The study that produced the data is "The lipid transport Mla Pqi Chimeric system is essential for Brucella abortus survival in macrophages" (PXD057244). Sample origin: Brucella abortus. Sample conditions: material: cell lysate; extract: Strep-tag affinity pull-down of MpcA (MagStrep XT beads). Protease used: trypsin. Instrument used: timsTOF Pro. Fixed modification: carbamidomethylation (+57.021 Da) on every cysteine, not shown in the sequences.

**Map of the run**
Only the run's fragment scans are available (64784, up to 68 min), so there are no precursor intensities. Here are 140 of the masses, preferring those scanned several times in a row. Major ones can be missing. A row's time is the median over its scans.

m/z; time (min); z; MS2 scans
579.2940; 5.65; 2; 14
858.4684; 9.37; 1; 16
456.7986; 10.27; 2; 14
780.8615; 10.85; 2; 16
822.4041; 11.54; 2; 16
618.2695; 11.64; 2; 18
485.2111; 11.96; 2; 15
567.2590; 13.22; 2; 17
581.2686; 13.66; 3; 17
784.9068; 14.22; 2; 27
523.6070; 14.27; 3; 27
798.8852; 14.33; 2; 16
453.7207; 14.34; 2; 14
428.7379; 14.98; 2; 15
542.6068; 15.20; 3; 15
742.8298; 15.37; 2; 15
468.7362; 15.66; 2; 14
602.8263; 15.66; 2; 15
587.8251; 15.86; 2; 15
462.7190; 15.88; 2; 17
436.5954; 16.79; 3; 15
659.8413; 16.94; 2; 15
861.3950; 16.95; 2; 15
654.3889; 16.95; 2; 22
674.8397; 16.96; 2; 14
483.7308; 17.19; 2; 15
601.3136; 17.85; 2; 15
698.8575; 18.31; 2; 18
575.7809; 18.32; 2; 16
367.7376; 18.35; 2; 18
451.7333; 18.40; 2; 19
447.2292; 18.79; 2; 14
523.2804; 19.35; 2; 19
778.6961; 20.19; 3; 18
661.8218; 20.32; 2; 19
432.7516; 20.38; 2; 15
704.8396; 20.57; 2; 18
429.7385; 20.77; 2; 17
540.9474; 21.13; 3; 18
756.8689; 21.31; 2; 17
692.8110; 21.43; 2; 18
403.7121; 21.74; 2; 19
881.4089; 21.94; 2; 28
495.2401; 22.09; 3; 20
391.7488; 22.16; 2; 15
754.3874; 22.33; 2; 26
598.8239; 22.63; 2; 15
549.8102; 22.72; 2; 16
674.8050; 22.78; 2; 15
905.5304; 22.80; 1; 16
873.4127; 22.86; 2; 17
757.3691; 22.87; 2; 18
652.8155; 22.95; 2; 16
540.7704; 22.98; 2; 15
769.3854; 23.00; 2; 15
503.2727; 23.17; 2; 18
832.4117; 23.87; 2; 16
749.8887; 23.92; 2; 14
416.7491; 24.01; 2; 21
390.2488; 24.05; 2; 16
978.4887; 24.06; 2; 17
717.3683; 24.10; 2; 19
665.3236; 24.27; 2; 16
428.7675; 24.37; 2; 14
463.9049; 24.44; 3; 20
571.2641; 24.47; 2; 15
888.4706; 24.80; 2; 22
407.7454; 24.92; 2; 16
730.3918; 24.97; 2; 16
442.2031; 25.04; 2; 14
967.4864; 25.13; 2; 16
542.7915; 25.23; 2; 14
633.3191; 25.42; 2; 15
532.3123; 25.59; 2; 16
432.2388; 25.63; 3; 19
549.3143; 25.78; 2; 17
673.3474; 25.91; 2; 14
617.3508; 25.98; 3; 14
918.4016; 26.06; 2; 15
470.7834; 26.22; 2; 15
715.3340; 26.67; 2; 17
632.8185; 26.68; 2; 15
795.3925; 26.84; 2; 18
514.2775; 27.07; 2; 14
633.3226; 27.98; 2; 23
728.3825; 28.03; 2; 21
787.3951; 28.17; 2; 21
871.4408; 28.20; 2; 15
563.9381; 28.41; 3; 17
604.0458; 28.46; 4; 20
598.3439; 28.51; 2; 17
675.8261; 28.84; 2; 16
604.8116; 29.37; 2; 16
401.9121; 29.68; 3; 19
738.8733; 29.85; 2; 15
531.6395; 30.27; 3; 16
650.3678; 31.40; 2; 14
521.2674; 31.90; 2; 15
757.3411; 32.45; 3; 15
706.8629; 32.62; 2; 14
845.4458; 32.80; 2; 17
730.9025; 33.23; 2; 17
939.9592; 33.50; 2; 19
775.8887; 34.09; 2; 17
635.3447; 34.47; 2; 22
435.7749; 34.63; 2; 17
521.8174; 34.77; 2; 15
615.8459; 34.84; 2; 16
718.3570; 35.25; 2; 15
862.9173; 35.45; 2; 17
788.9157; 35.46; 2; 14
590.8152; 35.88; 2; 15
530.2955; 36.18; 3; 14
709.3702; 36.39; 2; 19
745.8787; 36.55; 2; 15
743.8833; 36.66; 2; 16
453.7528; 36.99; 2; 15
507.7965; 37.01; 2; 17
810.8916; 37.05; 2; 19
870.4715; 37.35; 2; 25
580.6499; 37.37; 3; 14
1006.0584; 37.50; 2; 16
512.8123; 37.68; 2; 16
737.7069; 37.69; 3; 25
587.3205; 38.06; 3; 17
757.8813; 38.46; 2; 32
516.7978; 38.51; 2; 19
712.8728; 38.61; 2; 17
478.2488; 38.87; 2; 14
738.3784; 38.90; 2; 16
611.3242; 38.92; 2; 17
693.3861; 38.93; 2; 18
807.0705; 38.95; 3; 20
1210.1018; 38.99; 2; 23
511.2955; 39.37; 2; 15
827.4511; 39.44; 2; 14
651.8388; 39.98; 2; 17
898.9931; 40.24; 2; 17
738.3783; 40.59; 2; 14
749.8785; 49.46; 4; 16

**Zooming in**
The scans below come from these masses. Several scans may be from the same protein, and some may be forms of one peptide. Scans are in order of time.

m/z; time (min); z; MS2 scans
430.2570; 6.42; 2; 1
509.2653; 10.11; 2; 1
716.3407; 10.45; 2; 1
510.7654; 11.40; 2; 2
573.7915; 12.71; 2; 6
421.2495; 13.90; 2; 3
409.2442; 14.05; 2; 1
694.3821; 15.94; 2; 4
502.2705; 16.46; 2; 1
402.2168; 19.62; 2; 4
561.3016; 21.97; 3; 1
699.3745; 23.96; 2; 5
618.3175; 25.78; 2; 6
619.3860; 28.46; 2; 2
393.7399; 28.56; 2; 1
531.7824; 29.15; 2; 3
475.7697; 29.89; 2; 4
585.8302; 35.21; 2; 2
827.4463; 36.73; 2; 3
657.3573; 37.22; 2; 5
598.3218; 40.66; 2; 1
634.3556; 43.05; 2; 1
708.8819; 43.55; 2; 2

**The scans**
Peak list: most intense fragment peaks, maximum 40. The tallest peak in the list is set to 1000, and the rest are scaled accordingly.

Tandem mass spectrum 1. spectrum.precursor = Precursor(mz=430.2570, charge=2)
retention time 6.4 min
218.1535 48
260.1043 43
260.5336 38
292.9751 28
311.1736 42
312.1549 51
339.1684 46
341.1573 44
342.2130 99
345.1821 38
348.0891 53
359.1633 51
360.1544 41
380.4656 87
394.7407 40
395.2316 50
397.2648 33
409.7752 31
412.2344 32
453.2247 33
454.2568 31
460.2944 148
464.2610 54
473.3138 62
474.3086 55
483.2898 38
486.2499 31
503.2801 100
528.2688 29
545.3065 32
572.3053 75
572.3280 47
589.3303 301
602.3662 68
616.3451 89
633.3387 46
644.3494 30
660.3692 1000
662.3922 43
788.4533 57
Matches:
  AKAETALR, 0.90
From: Multifunctional fusion protein (secF, Q57CH6)
Fragment annotation: y3-NH3 342.21, y7++ 394.74, y4 460.29, b6 572.31, y5 589.33, y6 660.37, y7 788.45

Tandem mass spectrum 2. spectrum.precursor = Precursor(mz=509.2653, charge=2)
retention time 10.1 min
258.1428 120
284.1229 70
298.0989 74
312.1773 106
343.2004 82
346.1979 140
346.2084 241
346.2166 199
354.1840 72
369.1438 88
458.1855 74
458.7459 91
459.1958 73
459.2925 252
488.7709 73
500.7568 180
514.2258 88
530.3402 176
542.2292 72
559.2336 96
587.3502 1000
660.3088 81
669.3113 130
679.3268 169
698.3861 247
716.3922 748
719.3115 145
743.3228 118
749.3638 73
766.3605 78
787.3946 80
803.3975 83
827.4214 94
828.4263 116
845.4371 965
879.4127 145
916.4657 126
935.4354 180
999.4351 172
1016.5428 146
Matches:
  TAEEGAIAQK, 0.99
From: Multifunctional fusion protein (secF, Q57CH6)
Fragment annotation: y2-NH3 258.14, b3-H2O 284.12, y3 346.21, y9++ 458.75, y4 459.29, parent-NH3++ 500.76, b6 559.23, y6 587.35, y7-H2O 698.39, y7 716.39, y8-H2O 827.42, y8 845.44, y9 916.47

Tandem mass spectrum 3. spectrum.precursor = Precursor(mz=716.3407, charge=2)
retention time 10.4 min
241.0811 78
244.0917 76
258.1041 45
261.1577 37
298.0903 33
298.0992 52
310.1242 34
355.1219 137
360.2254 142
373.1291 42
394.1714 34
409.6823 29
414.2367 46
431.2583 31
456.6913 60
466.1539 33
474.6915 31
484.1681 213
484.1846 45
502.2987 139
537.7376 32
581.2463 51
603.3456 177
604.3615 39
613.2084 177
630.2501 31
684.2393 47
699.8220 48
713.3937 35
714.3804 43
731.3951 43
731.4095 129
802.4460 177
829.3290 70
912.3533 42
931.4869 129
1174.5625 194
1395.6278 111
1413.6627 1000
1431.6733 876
Matches:
  QEGGEEAQTAAVNK, 0.99
From: Multifunctional fusion protein (secF, Q57CH6)
Fragment annotation: b2-NH3 241.08, internal-EGG 244.09, b2 258.10, y2 261.16, b3-NH3 298.10, b4-NH3 355.12, y3 360.23, y4-NH3 414.24, y4 431.26, b5-NH3 484.17, y5 502.30, y6 603.35, b6-NH3 613.21, b7-NH3 684.24, y7-H2O 713.39, y7-NH3 714.38, y7 731.41, y8 802.45, b8 829.33, b9-H2O 912.35, y9 931.49, y12 1174.56, parent 1431.67

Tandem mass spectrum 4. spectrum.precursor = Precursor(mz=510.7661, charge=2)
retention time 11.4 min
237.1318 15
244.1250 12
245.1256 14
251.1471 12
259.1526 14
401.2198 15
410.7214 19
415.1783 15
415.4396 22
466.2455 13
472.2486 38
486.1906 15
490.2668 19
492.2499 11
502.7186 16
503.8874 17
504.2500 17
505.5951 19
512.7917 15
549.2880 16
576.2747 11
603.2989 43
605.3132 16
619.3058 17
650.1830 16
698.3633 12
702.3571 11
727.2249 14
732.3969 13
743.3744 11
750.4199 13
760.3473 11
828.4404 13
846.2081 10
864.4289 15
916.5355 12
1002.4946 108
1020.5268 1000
Matches: unassigned

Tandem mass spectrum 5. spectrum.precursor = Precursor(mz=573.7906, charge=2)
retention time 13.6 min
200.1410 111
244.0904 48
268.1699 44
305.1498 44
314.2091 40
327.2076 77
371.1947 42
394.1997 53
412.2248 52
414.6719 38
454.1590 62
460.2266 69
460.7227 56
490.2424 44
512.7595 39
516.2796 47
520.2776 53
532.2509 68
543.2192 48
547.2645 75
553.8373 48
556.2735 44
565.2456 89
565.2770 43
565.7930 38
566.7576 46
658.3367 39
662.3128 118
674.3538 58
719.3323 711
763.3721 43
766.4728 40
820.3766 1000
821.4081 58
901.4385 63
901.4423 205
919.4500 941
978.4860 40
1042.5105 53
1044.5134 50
Matches:
  NIVTGETQER, 0.90
From: Thioredoxin reductase (trxB, Q57C14)
Fragment annotation: a2 200.14, internal-IVT 314.21, b3 327.21, y8++ 460.23, parent-NH3++ 565.28, y5 662.31, y6 719.33, y7 820.38, y8-H2O 901.44, y8 919.45

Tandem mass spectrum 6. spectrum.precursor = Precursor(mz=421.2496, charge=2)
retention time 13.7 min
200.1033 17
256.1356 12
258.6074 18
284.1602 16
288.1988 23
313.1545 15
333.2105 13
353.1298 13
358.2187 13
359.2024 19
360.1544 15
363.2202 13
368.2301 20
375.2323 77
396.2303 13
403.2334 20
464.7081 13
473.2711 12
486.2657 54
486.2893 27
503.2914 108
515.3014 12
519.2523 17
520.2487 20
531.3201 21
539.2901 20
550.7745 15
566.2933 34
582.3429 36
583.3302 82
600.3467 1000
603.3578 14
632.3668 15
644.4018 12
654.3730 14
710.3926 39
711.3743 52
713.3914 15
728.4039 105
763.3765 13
Matches:
  IQPQSIR, 0.99
From: Multifunctional fusion protein (secF, Q57CH6)
Fragment annotation: y2 288.20, y3 375.23, y4-NH3 486.27, y4 503.29, y5-H2O 582.34, y5 600.35, y6-H2O 710.39, y6-NH3 711.37, y6 728.40

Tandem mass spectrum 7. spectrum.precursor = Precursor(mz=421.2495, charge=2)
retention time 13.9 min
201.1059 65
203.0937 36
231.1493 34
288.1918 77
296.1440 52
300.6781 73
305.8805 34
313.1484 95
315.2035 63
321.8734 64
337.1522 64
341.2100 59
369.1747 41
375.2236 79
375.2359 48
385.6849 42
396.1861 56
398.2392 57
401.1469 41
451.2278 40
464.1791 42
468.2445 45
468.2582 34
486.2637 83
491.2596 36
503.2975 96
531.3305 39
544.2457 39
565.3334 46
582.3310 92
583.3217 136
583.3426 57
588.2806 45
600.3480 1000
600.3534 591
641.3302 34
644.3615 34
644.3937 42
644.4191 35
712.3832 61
Same precursor as scan 6 and at about the same time. Recurring here: that scan's y3, y4 and y5.
Matches:
  IQPQSIR, 0.90
From: Multifunctional fusion protein (secF, Q57CH6)
Fragment annotation: y5++ 300.68, internal-PQS 313.15, y3 375.24, y4-NH3 486.26, y4 503.30, y5-H2O 582.33, y5-NH3 583.32, y5 600.35

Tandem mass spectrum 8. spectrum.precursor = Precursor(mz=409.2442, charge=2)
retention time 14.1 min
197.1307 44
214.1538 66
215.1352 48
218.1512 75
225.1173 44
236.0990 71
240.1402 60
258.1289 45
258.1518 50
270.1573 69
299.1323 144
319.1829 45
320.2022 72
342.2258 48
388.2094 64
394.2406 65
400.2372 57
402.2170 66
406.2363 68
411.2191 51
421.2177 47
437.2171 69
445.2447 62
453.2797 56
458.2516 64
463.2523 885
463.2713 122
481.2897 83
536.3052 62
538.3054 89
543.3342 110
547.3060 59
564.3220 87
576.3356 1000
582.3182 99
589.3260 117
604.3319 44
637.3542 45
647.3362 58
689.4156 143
Matches:
  QLLGSTAK, 0.99
From: Multifunctional fusion protein (secF, Q57CH6)
Fragment annotation: a2 214.15, y2 218.15, b4-H2O 394.24, parent-H2O++ 400.24, y4 406.24, y5-H2O 445.24, y5 463.25, y6 576.34, b6-H2O 582.32, y7 689.42

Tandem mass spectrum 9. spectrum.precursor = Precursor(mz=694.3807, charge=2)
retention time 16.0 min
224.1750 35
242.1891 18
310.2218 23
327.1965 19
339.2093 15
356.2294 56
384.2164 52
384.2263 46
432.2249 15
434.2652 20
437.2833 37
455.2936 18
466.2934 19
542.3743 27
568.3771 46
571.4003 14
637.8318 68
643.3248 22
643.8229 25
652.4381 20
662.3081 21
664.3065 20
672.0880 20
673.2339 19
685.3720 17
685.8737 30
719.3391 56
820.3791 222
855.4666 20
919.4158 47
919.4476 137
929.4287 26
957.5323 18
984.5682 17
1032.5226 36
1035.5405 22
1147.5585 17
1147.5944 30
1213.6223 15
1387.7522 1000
Relative to scan 5, this peptide measures about 241.18 Da heavier. The peaks in common include that scan's y5, y6, y7 and y8. Moved by the same mass: that scan's b3 to 568.38 (b5 here).
Matches:
  LKNIVTGETQER, 0.99
From: Thioredoxin reductase (trxB, Q57C14)
Fragment annotation: b2-H2O 224.18, b2 242.19, b3-NH3 339.21, b3 356.23, y3 432.22, b5 568.38, y11++ 637.83, y5 662.31, parent-H2O++ 685.37, parent-NH3++ 685.87, y6 719.34, y7 820.38, y8 919.45, y9 1032.52, b11 1213.62, parent 1387.75

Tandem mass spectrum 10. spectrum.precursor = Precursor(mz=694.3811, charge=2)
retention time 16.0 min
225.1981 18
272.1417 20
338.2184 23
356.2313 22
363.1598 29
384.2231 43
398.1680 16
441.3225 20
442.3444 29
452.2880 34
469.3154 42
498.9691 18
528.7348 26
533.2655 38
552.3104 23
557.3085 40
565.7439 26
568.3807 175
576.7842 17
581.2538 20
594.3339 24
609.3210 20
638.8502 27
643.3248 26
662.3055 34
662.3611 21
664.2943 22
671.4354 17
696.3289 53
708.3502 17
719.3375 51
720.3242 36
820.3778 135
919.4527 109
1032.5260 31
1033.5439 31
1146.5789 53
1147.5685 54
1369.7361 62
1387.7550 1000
The same precursor as scan 9 and at about the same time. Recurring here: that scan's b3, b5, y5, y6, y7, y8 and y9.
Matches:
  LKNIVTGETQER, 0.99
From: Thioredoxin reductase (trxB, Q57C14)
Fragment annotation: b3-H2O 338.22, b3 356.23, b4-NH3 452.29, b4 469.32, y4 533.27, b5 568.38, y5 662.31, y6 719.34, y7 820.38, y8 919.45, y9 1032.53, y10 1146.58, parent 1387.76

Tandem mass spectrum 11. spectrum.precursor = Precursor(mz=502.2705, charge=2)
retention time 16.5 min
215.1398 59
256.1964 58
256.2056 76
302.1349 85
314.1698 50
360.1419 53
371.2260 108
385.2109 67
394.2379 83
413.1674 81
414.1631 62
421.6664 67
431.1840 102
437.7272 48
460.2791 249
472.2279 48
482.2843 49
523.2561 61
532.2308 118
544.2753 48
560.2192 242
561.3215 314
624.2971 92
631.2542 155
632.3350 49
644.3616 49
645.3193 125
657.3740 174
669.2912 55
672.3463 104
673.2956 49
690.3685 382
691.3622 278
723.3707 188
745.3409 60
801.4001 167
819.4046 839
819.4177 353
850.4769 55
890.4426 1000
Matches:
  IAEETAELK, 0.99
From: Nucleoside triphosphate pyrophosphohydrolase (BruAb1_1072, Q57D69)
Fragment annotation: internal-ETA 302.13, b3 314.17, y3-H2O 371.23, y4 460.28, y5 561.32, y6 690.37, y7-H2O 801.40, y7 819.40, y8 890.44

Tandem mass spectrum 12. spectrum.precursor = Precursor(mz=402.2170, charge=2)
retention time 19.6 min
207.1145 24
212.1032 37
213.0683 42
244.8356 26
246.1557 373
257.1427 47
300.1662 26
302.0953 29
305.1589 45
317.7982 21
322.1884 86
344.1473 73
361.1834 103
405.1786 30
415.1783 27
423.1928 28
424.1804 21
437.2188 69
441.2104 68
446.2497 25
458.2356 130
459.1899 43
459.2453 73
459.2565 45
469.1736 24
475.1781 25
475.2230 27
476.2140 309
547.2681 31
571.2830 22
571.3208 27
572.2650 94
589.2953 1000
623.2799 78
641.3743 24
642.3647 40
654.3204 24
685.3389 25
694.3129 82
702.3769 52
Matches:
  TLLDDAR, 0.99
From: Multifunctional fusion protein (secF, Q57CH6)
Fragment annotation: y2 246.16, internal-LDD 344.15, y3 361.18, y4-NH3 459.19, y4 476.21, y5-H2O 571.28, y5-NH3 572.27, y5 589.30, y6 702.38

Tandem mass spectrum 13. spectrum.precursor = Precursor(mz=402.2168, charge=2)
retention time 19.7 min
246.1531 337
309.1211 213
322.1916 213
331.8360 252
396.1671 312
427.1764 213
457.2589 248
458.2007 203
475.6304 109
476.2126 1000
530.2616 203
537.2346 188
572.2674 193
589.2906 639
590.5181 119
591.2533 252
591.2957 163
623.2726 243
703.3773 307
The same precursor as scan 12 and at about the same time. Recurring here: that scan's y2, y4 and y5.
Matches:
  TLLDDAR, 0.95
From: Multifunctional fusion protein (secF, Q57CH6)
Fragment annotation: y2 246.15, y4-H2O 458.20, y4 476.21, y5-NH3 572.27, y5 589.29

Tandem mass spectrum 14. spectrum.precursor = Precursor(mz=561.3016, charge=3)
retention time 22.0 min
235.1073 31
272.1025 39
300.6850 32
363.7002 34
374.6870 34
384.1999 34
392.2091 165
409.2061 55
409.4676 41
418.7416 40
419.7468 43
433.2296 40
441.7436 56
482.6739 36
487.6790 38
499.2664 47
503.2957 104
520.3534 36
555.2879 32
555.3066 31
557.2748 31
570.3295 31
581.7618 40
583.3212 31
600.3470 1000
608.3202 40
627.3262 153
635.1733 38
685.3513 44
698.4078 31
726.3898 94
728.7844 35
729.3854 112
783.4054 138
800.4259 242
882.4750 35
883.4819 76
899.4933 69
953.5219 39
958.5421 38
Matches:
  QRVDQVGVAEPSIQR, 0.98
From: Multifunctional fusion protein (secF, Q57CH6)
Fragment annotation: b6++ 363.70, b7++ 392.21, b8-NH3++ 433.23, b8++ 441.74, b4 499.27, y4 503.30, parent-H2O+++ 555.31, y5-NH3 583.32, y5 600.35, b5 627.33, b6 726.39, y6 729.39, b7 783.41, y7 800.43, b8 882.48, y8 899.49, b9 953.52

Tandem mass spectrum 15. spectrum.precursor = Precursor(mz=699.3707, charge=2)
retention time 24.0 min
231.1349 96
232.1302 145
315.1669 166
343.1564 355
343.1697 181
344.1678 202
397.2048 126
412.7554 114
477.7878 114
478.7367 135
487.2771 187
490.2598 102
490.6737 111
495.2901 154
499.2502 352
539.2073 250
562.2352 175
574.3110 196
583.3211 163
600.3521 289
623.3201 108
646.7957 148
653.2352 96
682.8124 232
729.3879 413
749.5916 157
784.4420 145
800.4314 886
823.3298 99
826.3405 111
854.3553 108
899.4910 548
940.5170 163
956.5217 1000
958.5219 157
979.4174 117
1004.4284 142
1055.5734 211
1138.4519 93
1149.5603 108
Relative to scan 14, this peptide measures about 284.16 Da lighter. The peaks in common include scan 14's y5, y6, y7 and y8. Moved by the same mass: scan 14's b7 to 499.25 (b5 here).
Matches:
  VDQVGVAEPSIQR, 0.99
From: Multifunctional fusion protein (secF, Q57CH6)
Fragment annotation: a3 315.17, b3 343.16, internal-VAEP 397.20, b5 499.25, y5-NH3 583.32, y5 600.35, y6 729.39, y7 800.43, y8 899.49, y9 956.52, y10 1055.57

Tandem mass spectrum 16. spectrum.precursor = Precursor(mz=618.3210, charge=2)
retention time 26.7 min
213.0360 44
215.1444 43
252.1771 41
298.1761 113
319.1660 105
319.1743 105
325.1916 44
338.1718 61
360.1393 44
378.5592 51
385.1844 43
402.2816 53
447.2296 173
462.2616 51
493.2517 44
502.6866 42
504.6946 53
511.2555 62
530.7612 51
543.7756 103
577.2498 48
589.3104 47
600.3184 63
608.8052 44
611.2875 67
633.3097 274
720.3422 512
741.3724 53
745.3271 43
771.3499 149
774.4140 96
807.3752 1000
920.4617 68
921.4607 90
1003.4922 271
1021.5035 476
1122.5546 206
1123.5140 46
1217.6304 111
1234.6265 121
Matches:
  LTTISSWQSGR, 0.99
From: Riboflavin synthase (ribE, Q2YN92)
Fragment annotation: b3-H2O 298.18, y3 319.17, y4 447.23, y9++ 511.26, y5 633.31, y6 720.34, y7 807.38, y8 920.46, y9-H2O 1003.49, y9 1021.50, y10 1122.55

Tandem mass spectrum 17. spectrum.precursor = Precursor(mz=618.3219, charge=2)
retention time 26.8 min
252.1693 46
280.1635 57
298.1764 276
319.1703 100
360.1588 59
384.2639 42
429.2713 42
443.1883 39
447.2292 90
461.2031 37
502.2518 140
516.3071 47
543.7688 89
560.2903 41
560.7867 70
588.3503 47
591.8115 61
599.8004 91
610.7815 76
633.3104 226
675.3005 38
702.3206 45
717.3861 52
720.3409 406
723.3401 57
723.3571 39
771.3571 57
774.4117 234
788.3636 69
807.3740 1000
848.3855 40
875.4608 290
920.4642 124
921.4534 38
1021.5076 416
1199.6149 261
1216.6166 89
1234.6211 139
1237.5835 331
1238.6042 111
Same precursor as scan 16 and at about the same time. Shared peaks include that scan's y3, y4, y5, y6, y7, y8 and y9.
Matches:
  LTTISSWQSGR, 0.99
From: Riboflavin synthase (ribE, Q2YN92)
Fragment annotation: b3-H2O 298.18, y3 319.17, b4 429.27, y4 447.23, y9-H2O++ 502.25, b5 516.31, y5 633.31, y6 720.34, y7 807.37, y8 920.46, y9 1021.51
Further peaks fit a co-eluting peptide: DPFTGEQITAR (2+, m/z 617.81): b4 461.20, y5 588.35, y6 717.39, y7 774.41, y8 875.46

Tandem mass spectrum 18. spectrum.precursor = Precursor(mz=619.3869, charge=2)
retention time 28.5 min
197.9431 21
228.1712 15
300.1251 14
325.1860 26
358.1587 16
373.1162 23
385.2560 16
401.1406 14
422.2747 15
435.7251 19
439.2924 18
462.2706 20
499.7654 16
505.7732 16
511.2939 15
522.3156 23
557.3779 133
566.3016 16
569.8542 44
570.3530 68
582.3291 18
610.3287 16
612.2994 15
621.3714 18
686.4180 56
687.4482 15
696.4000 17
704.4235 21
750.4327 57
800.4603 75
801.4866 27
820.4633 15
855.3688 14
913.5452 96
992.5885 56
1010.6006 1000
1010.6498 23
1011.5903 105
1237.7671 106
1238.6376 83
Matches:
  VKPLNEGVLLR, 0.99
From: Riboflavin synthase (ribE, Q2YN92)
Fragment annotation: b2 228.17, internal-PLN 325.19, y5 557.38, y10++ 569.85, y6 686.42, y7 800.46, b8-NH3 820.46, y8 913.55, y9-H2O 992.59, y9 1010.60, parent 1237.77

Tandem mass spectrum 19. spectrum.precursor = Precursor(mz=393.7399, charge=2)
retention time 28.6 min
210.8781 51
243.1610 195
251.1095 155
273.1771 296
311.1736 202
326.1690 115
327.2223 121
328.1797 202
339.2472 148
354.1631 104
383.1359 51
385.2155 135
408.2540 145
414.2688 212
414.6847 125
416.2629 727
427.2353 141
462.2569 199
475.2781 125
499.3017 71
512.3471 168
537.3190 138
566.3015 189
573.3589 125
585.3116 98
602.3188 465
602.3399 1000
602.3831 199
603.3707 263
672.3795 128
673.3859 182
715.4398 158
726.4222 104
Matches: not identified

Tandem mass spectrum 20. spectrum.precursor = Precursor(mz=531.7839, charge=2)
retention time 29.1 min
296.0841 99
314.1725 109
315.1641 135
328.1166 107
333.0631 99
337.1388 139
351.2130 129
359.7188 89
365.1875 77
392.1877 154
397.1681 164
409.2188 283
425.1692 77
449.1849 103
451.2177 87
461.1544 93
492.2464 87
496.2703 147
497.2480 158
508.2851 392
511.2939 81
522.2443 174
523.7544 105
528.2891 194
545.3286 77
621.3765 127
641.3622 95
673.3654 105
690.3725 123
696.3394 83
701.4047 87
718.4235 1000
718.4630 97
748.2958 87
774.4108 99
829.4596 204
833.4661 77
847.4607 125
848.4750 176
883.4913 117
Matches:
  TNEPIVSFR, 0.99
From: Multifunctional fusion protein (secF, Q57CH6)
Fragment annotation: b3-NH3 328.12, y6++ 359.72, y3-NH3 392.19, y3 409.22, b4-NH3 425.17, y4 508.29, y5 621.38, y6-NH3 701.40, y6 718.42, y7-H2O 829.46, y7 847.46

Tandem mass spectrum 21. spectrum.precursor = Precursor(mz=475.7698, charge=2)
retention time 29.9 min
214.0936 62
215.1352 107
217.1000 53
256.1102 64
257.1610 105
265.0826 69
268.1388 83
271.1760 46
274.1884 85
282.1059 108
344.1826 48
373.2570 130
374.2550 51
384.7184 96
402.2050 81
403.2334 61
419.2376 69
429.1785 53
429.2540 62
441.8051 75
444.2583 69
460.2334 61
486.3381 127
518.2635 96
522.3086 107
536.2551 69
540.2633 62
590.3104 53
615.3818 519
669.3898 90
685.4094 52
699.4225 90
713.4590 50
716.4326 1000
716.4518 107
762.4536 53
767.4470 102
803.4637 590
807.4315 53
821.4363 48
Matches:
  FSTELVVR, 0.99
From: CinA-related protein (BruAb1_1053, Q57D83)
Fragment annotation: b2-H2O 217.10, y2-NH3 257.16, y2 274.19, internal-TEL 344.18, y3 373.26, y4 486.34, y5 615.38, y6 716.43, y7 803.46

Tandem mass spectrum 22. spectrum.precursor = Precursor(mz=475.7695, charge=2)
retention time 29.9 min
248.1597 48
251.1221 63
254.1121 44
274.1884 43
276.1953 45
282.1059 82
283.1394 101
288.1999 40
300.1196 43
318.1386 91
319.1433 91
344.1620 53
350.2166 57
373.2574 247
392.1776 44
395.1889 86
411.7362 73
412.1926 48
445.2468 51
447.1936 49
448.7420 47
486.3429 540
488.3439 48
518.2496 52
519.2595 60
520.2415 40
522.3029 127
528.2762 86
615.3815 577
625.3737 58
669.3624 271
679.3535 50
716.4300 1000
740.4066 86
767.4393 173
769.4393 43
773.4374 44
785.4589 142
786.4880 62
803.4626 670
Same precursor as scan 21 and at about the same time. The peaks in common include scan 21's y2, y3, y4, y5, y6 and y7.
Matches:
  FSTELVVR, 0.99
From: CinA-related protein (BruAb1_1053, Q57D83)
Fragment annotation: y2 274.19, y3 373.26, b4-H2O 447.19, y4 486.34, y5 615.38, y6 716.43, y7-H2O 785.46, y7 803.46

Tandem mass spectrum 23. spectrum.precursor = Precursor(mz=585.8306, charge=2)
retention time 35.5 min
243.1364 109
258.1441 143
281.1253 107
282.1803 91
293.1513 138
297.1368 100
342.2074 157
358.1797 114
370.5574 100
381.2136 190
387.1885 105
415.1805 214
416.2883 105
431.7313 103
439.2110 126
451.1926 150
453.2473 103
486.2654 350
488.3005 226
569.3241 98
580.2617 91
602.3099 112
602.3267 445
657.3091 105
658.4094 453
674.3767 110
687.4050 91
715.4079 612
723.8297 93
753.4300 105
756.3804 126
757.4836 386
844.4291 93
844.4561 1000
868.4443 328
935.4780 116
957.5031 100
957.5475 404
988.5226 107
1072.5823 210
Matches:
  VNIEIDQLAR, 0.90
From: Riboflavin synthase (ribE, Q2YN92)
Fragment annotation: y5-NH3++ 293.15, y3-NH3 342.21, b4-NH3 439.21, b5 569.32, y5 602.33, y6 715.41, y7 844.46, y8 957.55
Further peaks fit a co-eluting peptide: VGEEVEIVGIK (2+, m/z 586.33): b4 415.18, y4 416.29, b7 756.38, y7 757.48

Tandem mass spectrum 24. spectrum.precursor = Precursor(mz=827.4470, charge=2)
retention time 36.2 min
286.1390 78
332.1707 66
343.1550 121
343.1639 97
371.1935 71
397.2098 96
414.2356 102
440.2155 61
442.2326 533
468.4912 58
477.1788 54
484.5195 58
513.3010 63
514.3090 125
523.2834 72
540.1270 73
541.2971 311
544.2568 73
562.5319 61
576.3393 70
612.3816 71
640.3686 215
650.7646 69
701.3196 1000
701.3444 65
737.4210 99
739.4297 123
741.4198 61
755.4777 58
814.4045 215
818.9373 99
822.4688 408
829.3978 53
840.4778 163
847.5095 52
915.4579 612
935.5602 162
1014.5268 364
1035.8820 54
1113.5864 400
Matches:
  VVGDAVVVTIPDADQR, 0.90
From: Multifunctional fusion protein (secF, Q57CH6)
Fragment annotation: internal-DAV 286.14, b4 371.19, internal-IPDA 397.21, a5 414.24, b5 442.23, a6 513.30, b6-H2O 523.28, b6 541.30, b7 640.37, y6 701.32, b8 739.43, y7 814.40, parent-NH3++ 818.94, b9-H2O 822.47, b9 840.48, y8 915.46, b10-H2O 935.56, y9 1014.53, y10 1113.59

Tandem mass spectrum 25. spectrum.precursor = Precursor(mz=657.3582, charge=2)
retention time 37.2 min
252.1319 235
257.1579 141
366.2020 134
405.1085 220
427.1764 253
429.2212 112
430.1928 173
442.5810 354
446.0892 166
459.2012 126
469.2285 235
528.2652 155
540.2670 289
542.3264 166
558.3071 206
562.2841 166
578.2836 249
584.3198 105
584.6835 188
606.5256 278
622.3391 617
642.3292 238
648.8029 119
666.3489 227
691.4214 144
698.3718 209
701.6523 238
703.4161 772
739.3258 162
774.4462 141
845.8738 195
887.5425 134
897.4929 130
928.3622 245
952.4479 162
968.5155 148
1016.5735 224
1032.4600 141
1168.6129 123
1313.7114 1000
Matches:
  APEELAPFIAQK, 0.90
From: Riboflavin synthase (ribE, Q2YN92)
Fragment annotation: b4 427.18, internal-PEEL 469.23, b5 540.27, y6 703.42, y7 774.45, y8 887.54, b9 968.52, y9 1016.57, parent 1313.71

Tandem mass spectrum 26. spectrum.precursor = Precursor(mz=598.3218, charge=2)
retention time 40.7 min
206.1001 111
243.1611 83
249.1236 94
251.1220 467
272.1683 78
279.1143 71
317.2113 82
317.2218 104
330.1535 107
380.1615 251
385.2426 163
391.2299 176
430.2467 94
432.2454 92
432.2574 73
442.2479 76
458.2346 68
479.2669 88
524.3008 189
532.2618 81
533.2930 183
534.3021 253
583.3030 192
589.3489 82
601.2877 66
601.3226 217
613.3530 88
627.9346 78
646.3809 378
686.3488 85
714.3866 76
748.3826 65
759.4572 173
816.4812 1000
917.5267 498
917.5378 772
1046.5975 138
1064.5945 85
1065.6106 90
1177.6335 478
Matches:
  MFTGIITDIGK, 0.99
From: Riboflavin synthase (ribE, Q2YN92)
Fragment annotation: internal-FT 249.12, a2 251.12, b2 279.11, y3 317.22, b3 380.16, internal-TGII 385.24, y4 432.25, b5-H2O 532.26, y5 533.29, y6 646.38, y7 759.46, y8 816.48, y9 917.53, y10-H2O 1046.60, y10 1064.59

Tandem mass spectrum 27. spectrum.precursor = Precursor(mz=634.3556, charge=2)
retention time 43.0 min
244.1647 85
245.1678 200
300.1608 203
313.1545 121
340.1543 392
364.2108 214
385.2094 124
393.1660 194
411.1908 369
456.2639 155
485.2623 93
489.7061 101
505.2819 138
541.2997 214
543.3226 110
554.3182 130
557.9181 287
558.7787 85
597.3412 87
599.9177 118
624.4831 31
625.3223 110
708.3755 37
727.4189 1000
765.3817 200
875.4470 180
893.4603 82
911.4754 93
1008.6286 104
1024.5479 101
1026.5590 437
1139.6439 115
Matches:
  QLDALPSWLPK, 0.99
From: Multifunctional fusion protein (secF, Q57CH6)
Fragment annotation: y2 244.16, b3-NH3 340.15, y6++ 364.21, b4-NH3 411.19, y8++ 456.26, b5 541.30, y4 543.32, y6 727.42, b8-H2O 893.46, b8 911.48, b9 1024.55, y9 1026.56, y10 1139.64

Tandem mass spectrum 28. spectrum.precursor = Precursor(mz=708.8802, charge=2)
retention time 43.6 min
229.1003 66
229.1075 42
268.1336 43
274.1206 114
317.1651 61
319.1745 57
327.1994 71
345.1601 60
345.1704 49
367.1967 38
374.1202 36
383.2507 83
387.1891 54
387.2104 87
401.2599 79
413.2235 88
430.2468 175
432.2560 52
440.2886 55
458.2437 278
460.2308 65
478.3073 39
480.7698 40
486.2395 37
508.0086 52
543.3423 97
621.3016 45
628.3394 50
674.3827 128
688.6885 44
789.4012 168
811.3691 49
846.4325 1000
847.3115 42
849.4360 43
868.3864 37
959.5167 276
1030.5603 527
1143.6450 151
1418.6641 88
Matches:
  AAMLAIGDELLSGR, 0.99
From: CinA-related protein (BruAb1_1053, Q57D83)
Fragment annotation: b3 274.12, y3 319.17, b4 387.21, a5 430.25, y4 432.26, b5 458.24, b7 628.34, y6 674.38, y7 789.40, y8 846.43, y9 959.52, y10 1030.56, y11 1143.65

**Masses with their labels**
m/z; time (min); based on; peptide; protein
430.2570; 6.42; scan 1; AKAETALR; secF
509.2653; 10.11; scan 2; TAEEGAIAQK; secF
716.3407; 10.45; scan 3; QEGGEEAQTAAVNK; secF
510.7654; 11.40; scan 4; unknown; -
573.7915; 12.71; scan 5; NIVTGETQER; trxB
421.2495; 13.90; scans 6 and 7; IQPQSIR; secF
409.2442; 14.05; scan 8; QLLGSTAK; secF
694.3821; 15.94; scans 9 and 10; LKNIVTGETQER; trxB
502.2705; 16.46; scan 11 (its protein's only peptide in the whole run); IAEETAELK; Nucleoside triphosphate pyrophosphohydrolase (Q57D69) (rests on one peptide)
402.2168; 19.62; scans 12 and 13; TLLDDAR; secF
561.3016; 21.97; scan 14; QRVDQVGVAEPSIQR; secF
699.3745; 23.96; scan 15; VDQVGVAEPSIQR; secF
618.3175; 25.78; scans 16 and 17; LTTISSWQSGR; ribE
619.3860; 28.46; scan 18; VKPLNEGVLLR; ribE
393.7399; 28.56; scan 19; unknown; -
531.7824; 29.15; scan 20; TNEPIVSFR; secF
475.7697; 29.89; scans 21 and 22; FSTELVVR; CinA-related protein (Q57D83)
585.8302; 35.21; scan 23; VNIEIDQLAR; ribE
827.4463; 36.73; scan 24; VVGDAVVVTIPDADQR; secF
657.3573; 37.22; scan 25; APEELAPFIAQK; ribE
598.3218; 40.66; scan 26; MFTGIITDIGK; ribE
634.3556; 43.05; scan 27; QLDALPSWLPK; secF
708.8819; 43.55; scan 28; AAMLAIGDELLSGR; CinA-related protein (Q57D83)

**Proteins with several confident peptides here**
- Scans 1, 2, 3, 6, 7, 8, 12, 13, 14, 15, 20, 24 and 27: 11 peptides of Multifunctional fusion protein (secF, Q57CH6). These scans cover residues 31-41, 72-78, 86-116, 170-184, 205-212, 268-276, 625-638 and 836-845 of its 845 residues.
- Scans 5, 9 and 10: 2 peptides of Thioredoxin reductase (trxB, Q57C14). These scans cover residues 226-237 of its 324 residues.
- Scans 16, 17, 18, 23, 25 and 26: 5 peptides of Riboflavin synthase (ribE, Q2YN92). These scans cover residues 1-11, 15-25, 74-84, 129-140 and 183-192 of its 202 residues.
- Scans 21, 22 and 28: 2 peptides of CinA-related protein (BruAb1_1053, Q57D83). These scans cover residues 11-24 and 218-225 of its 252 residues.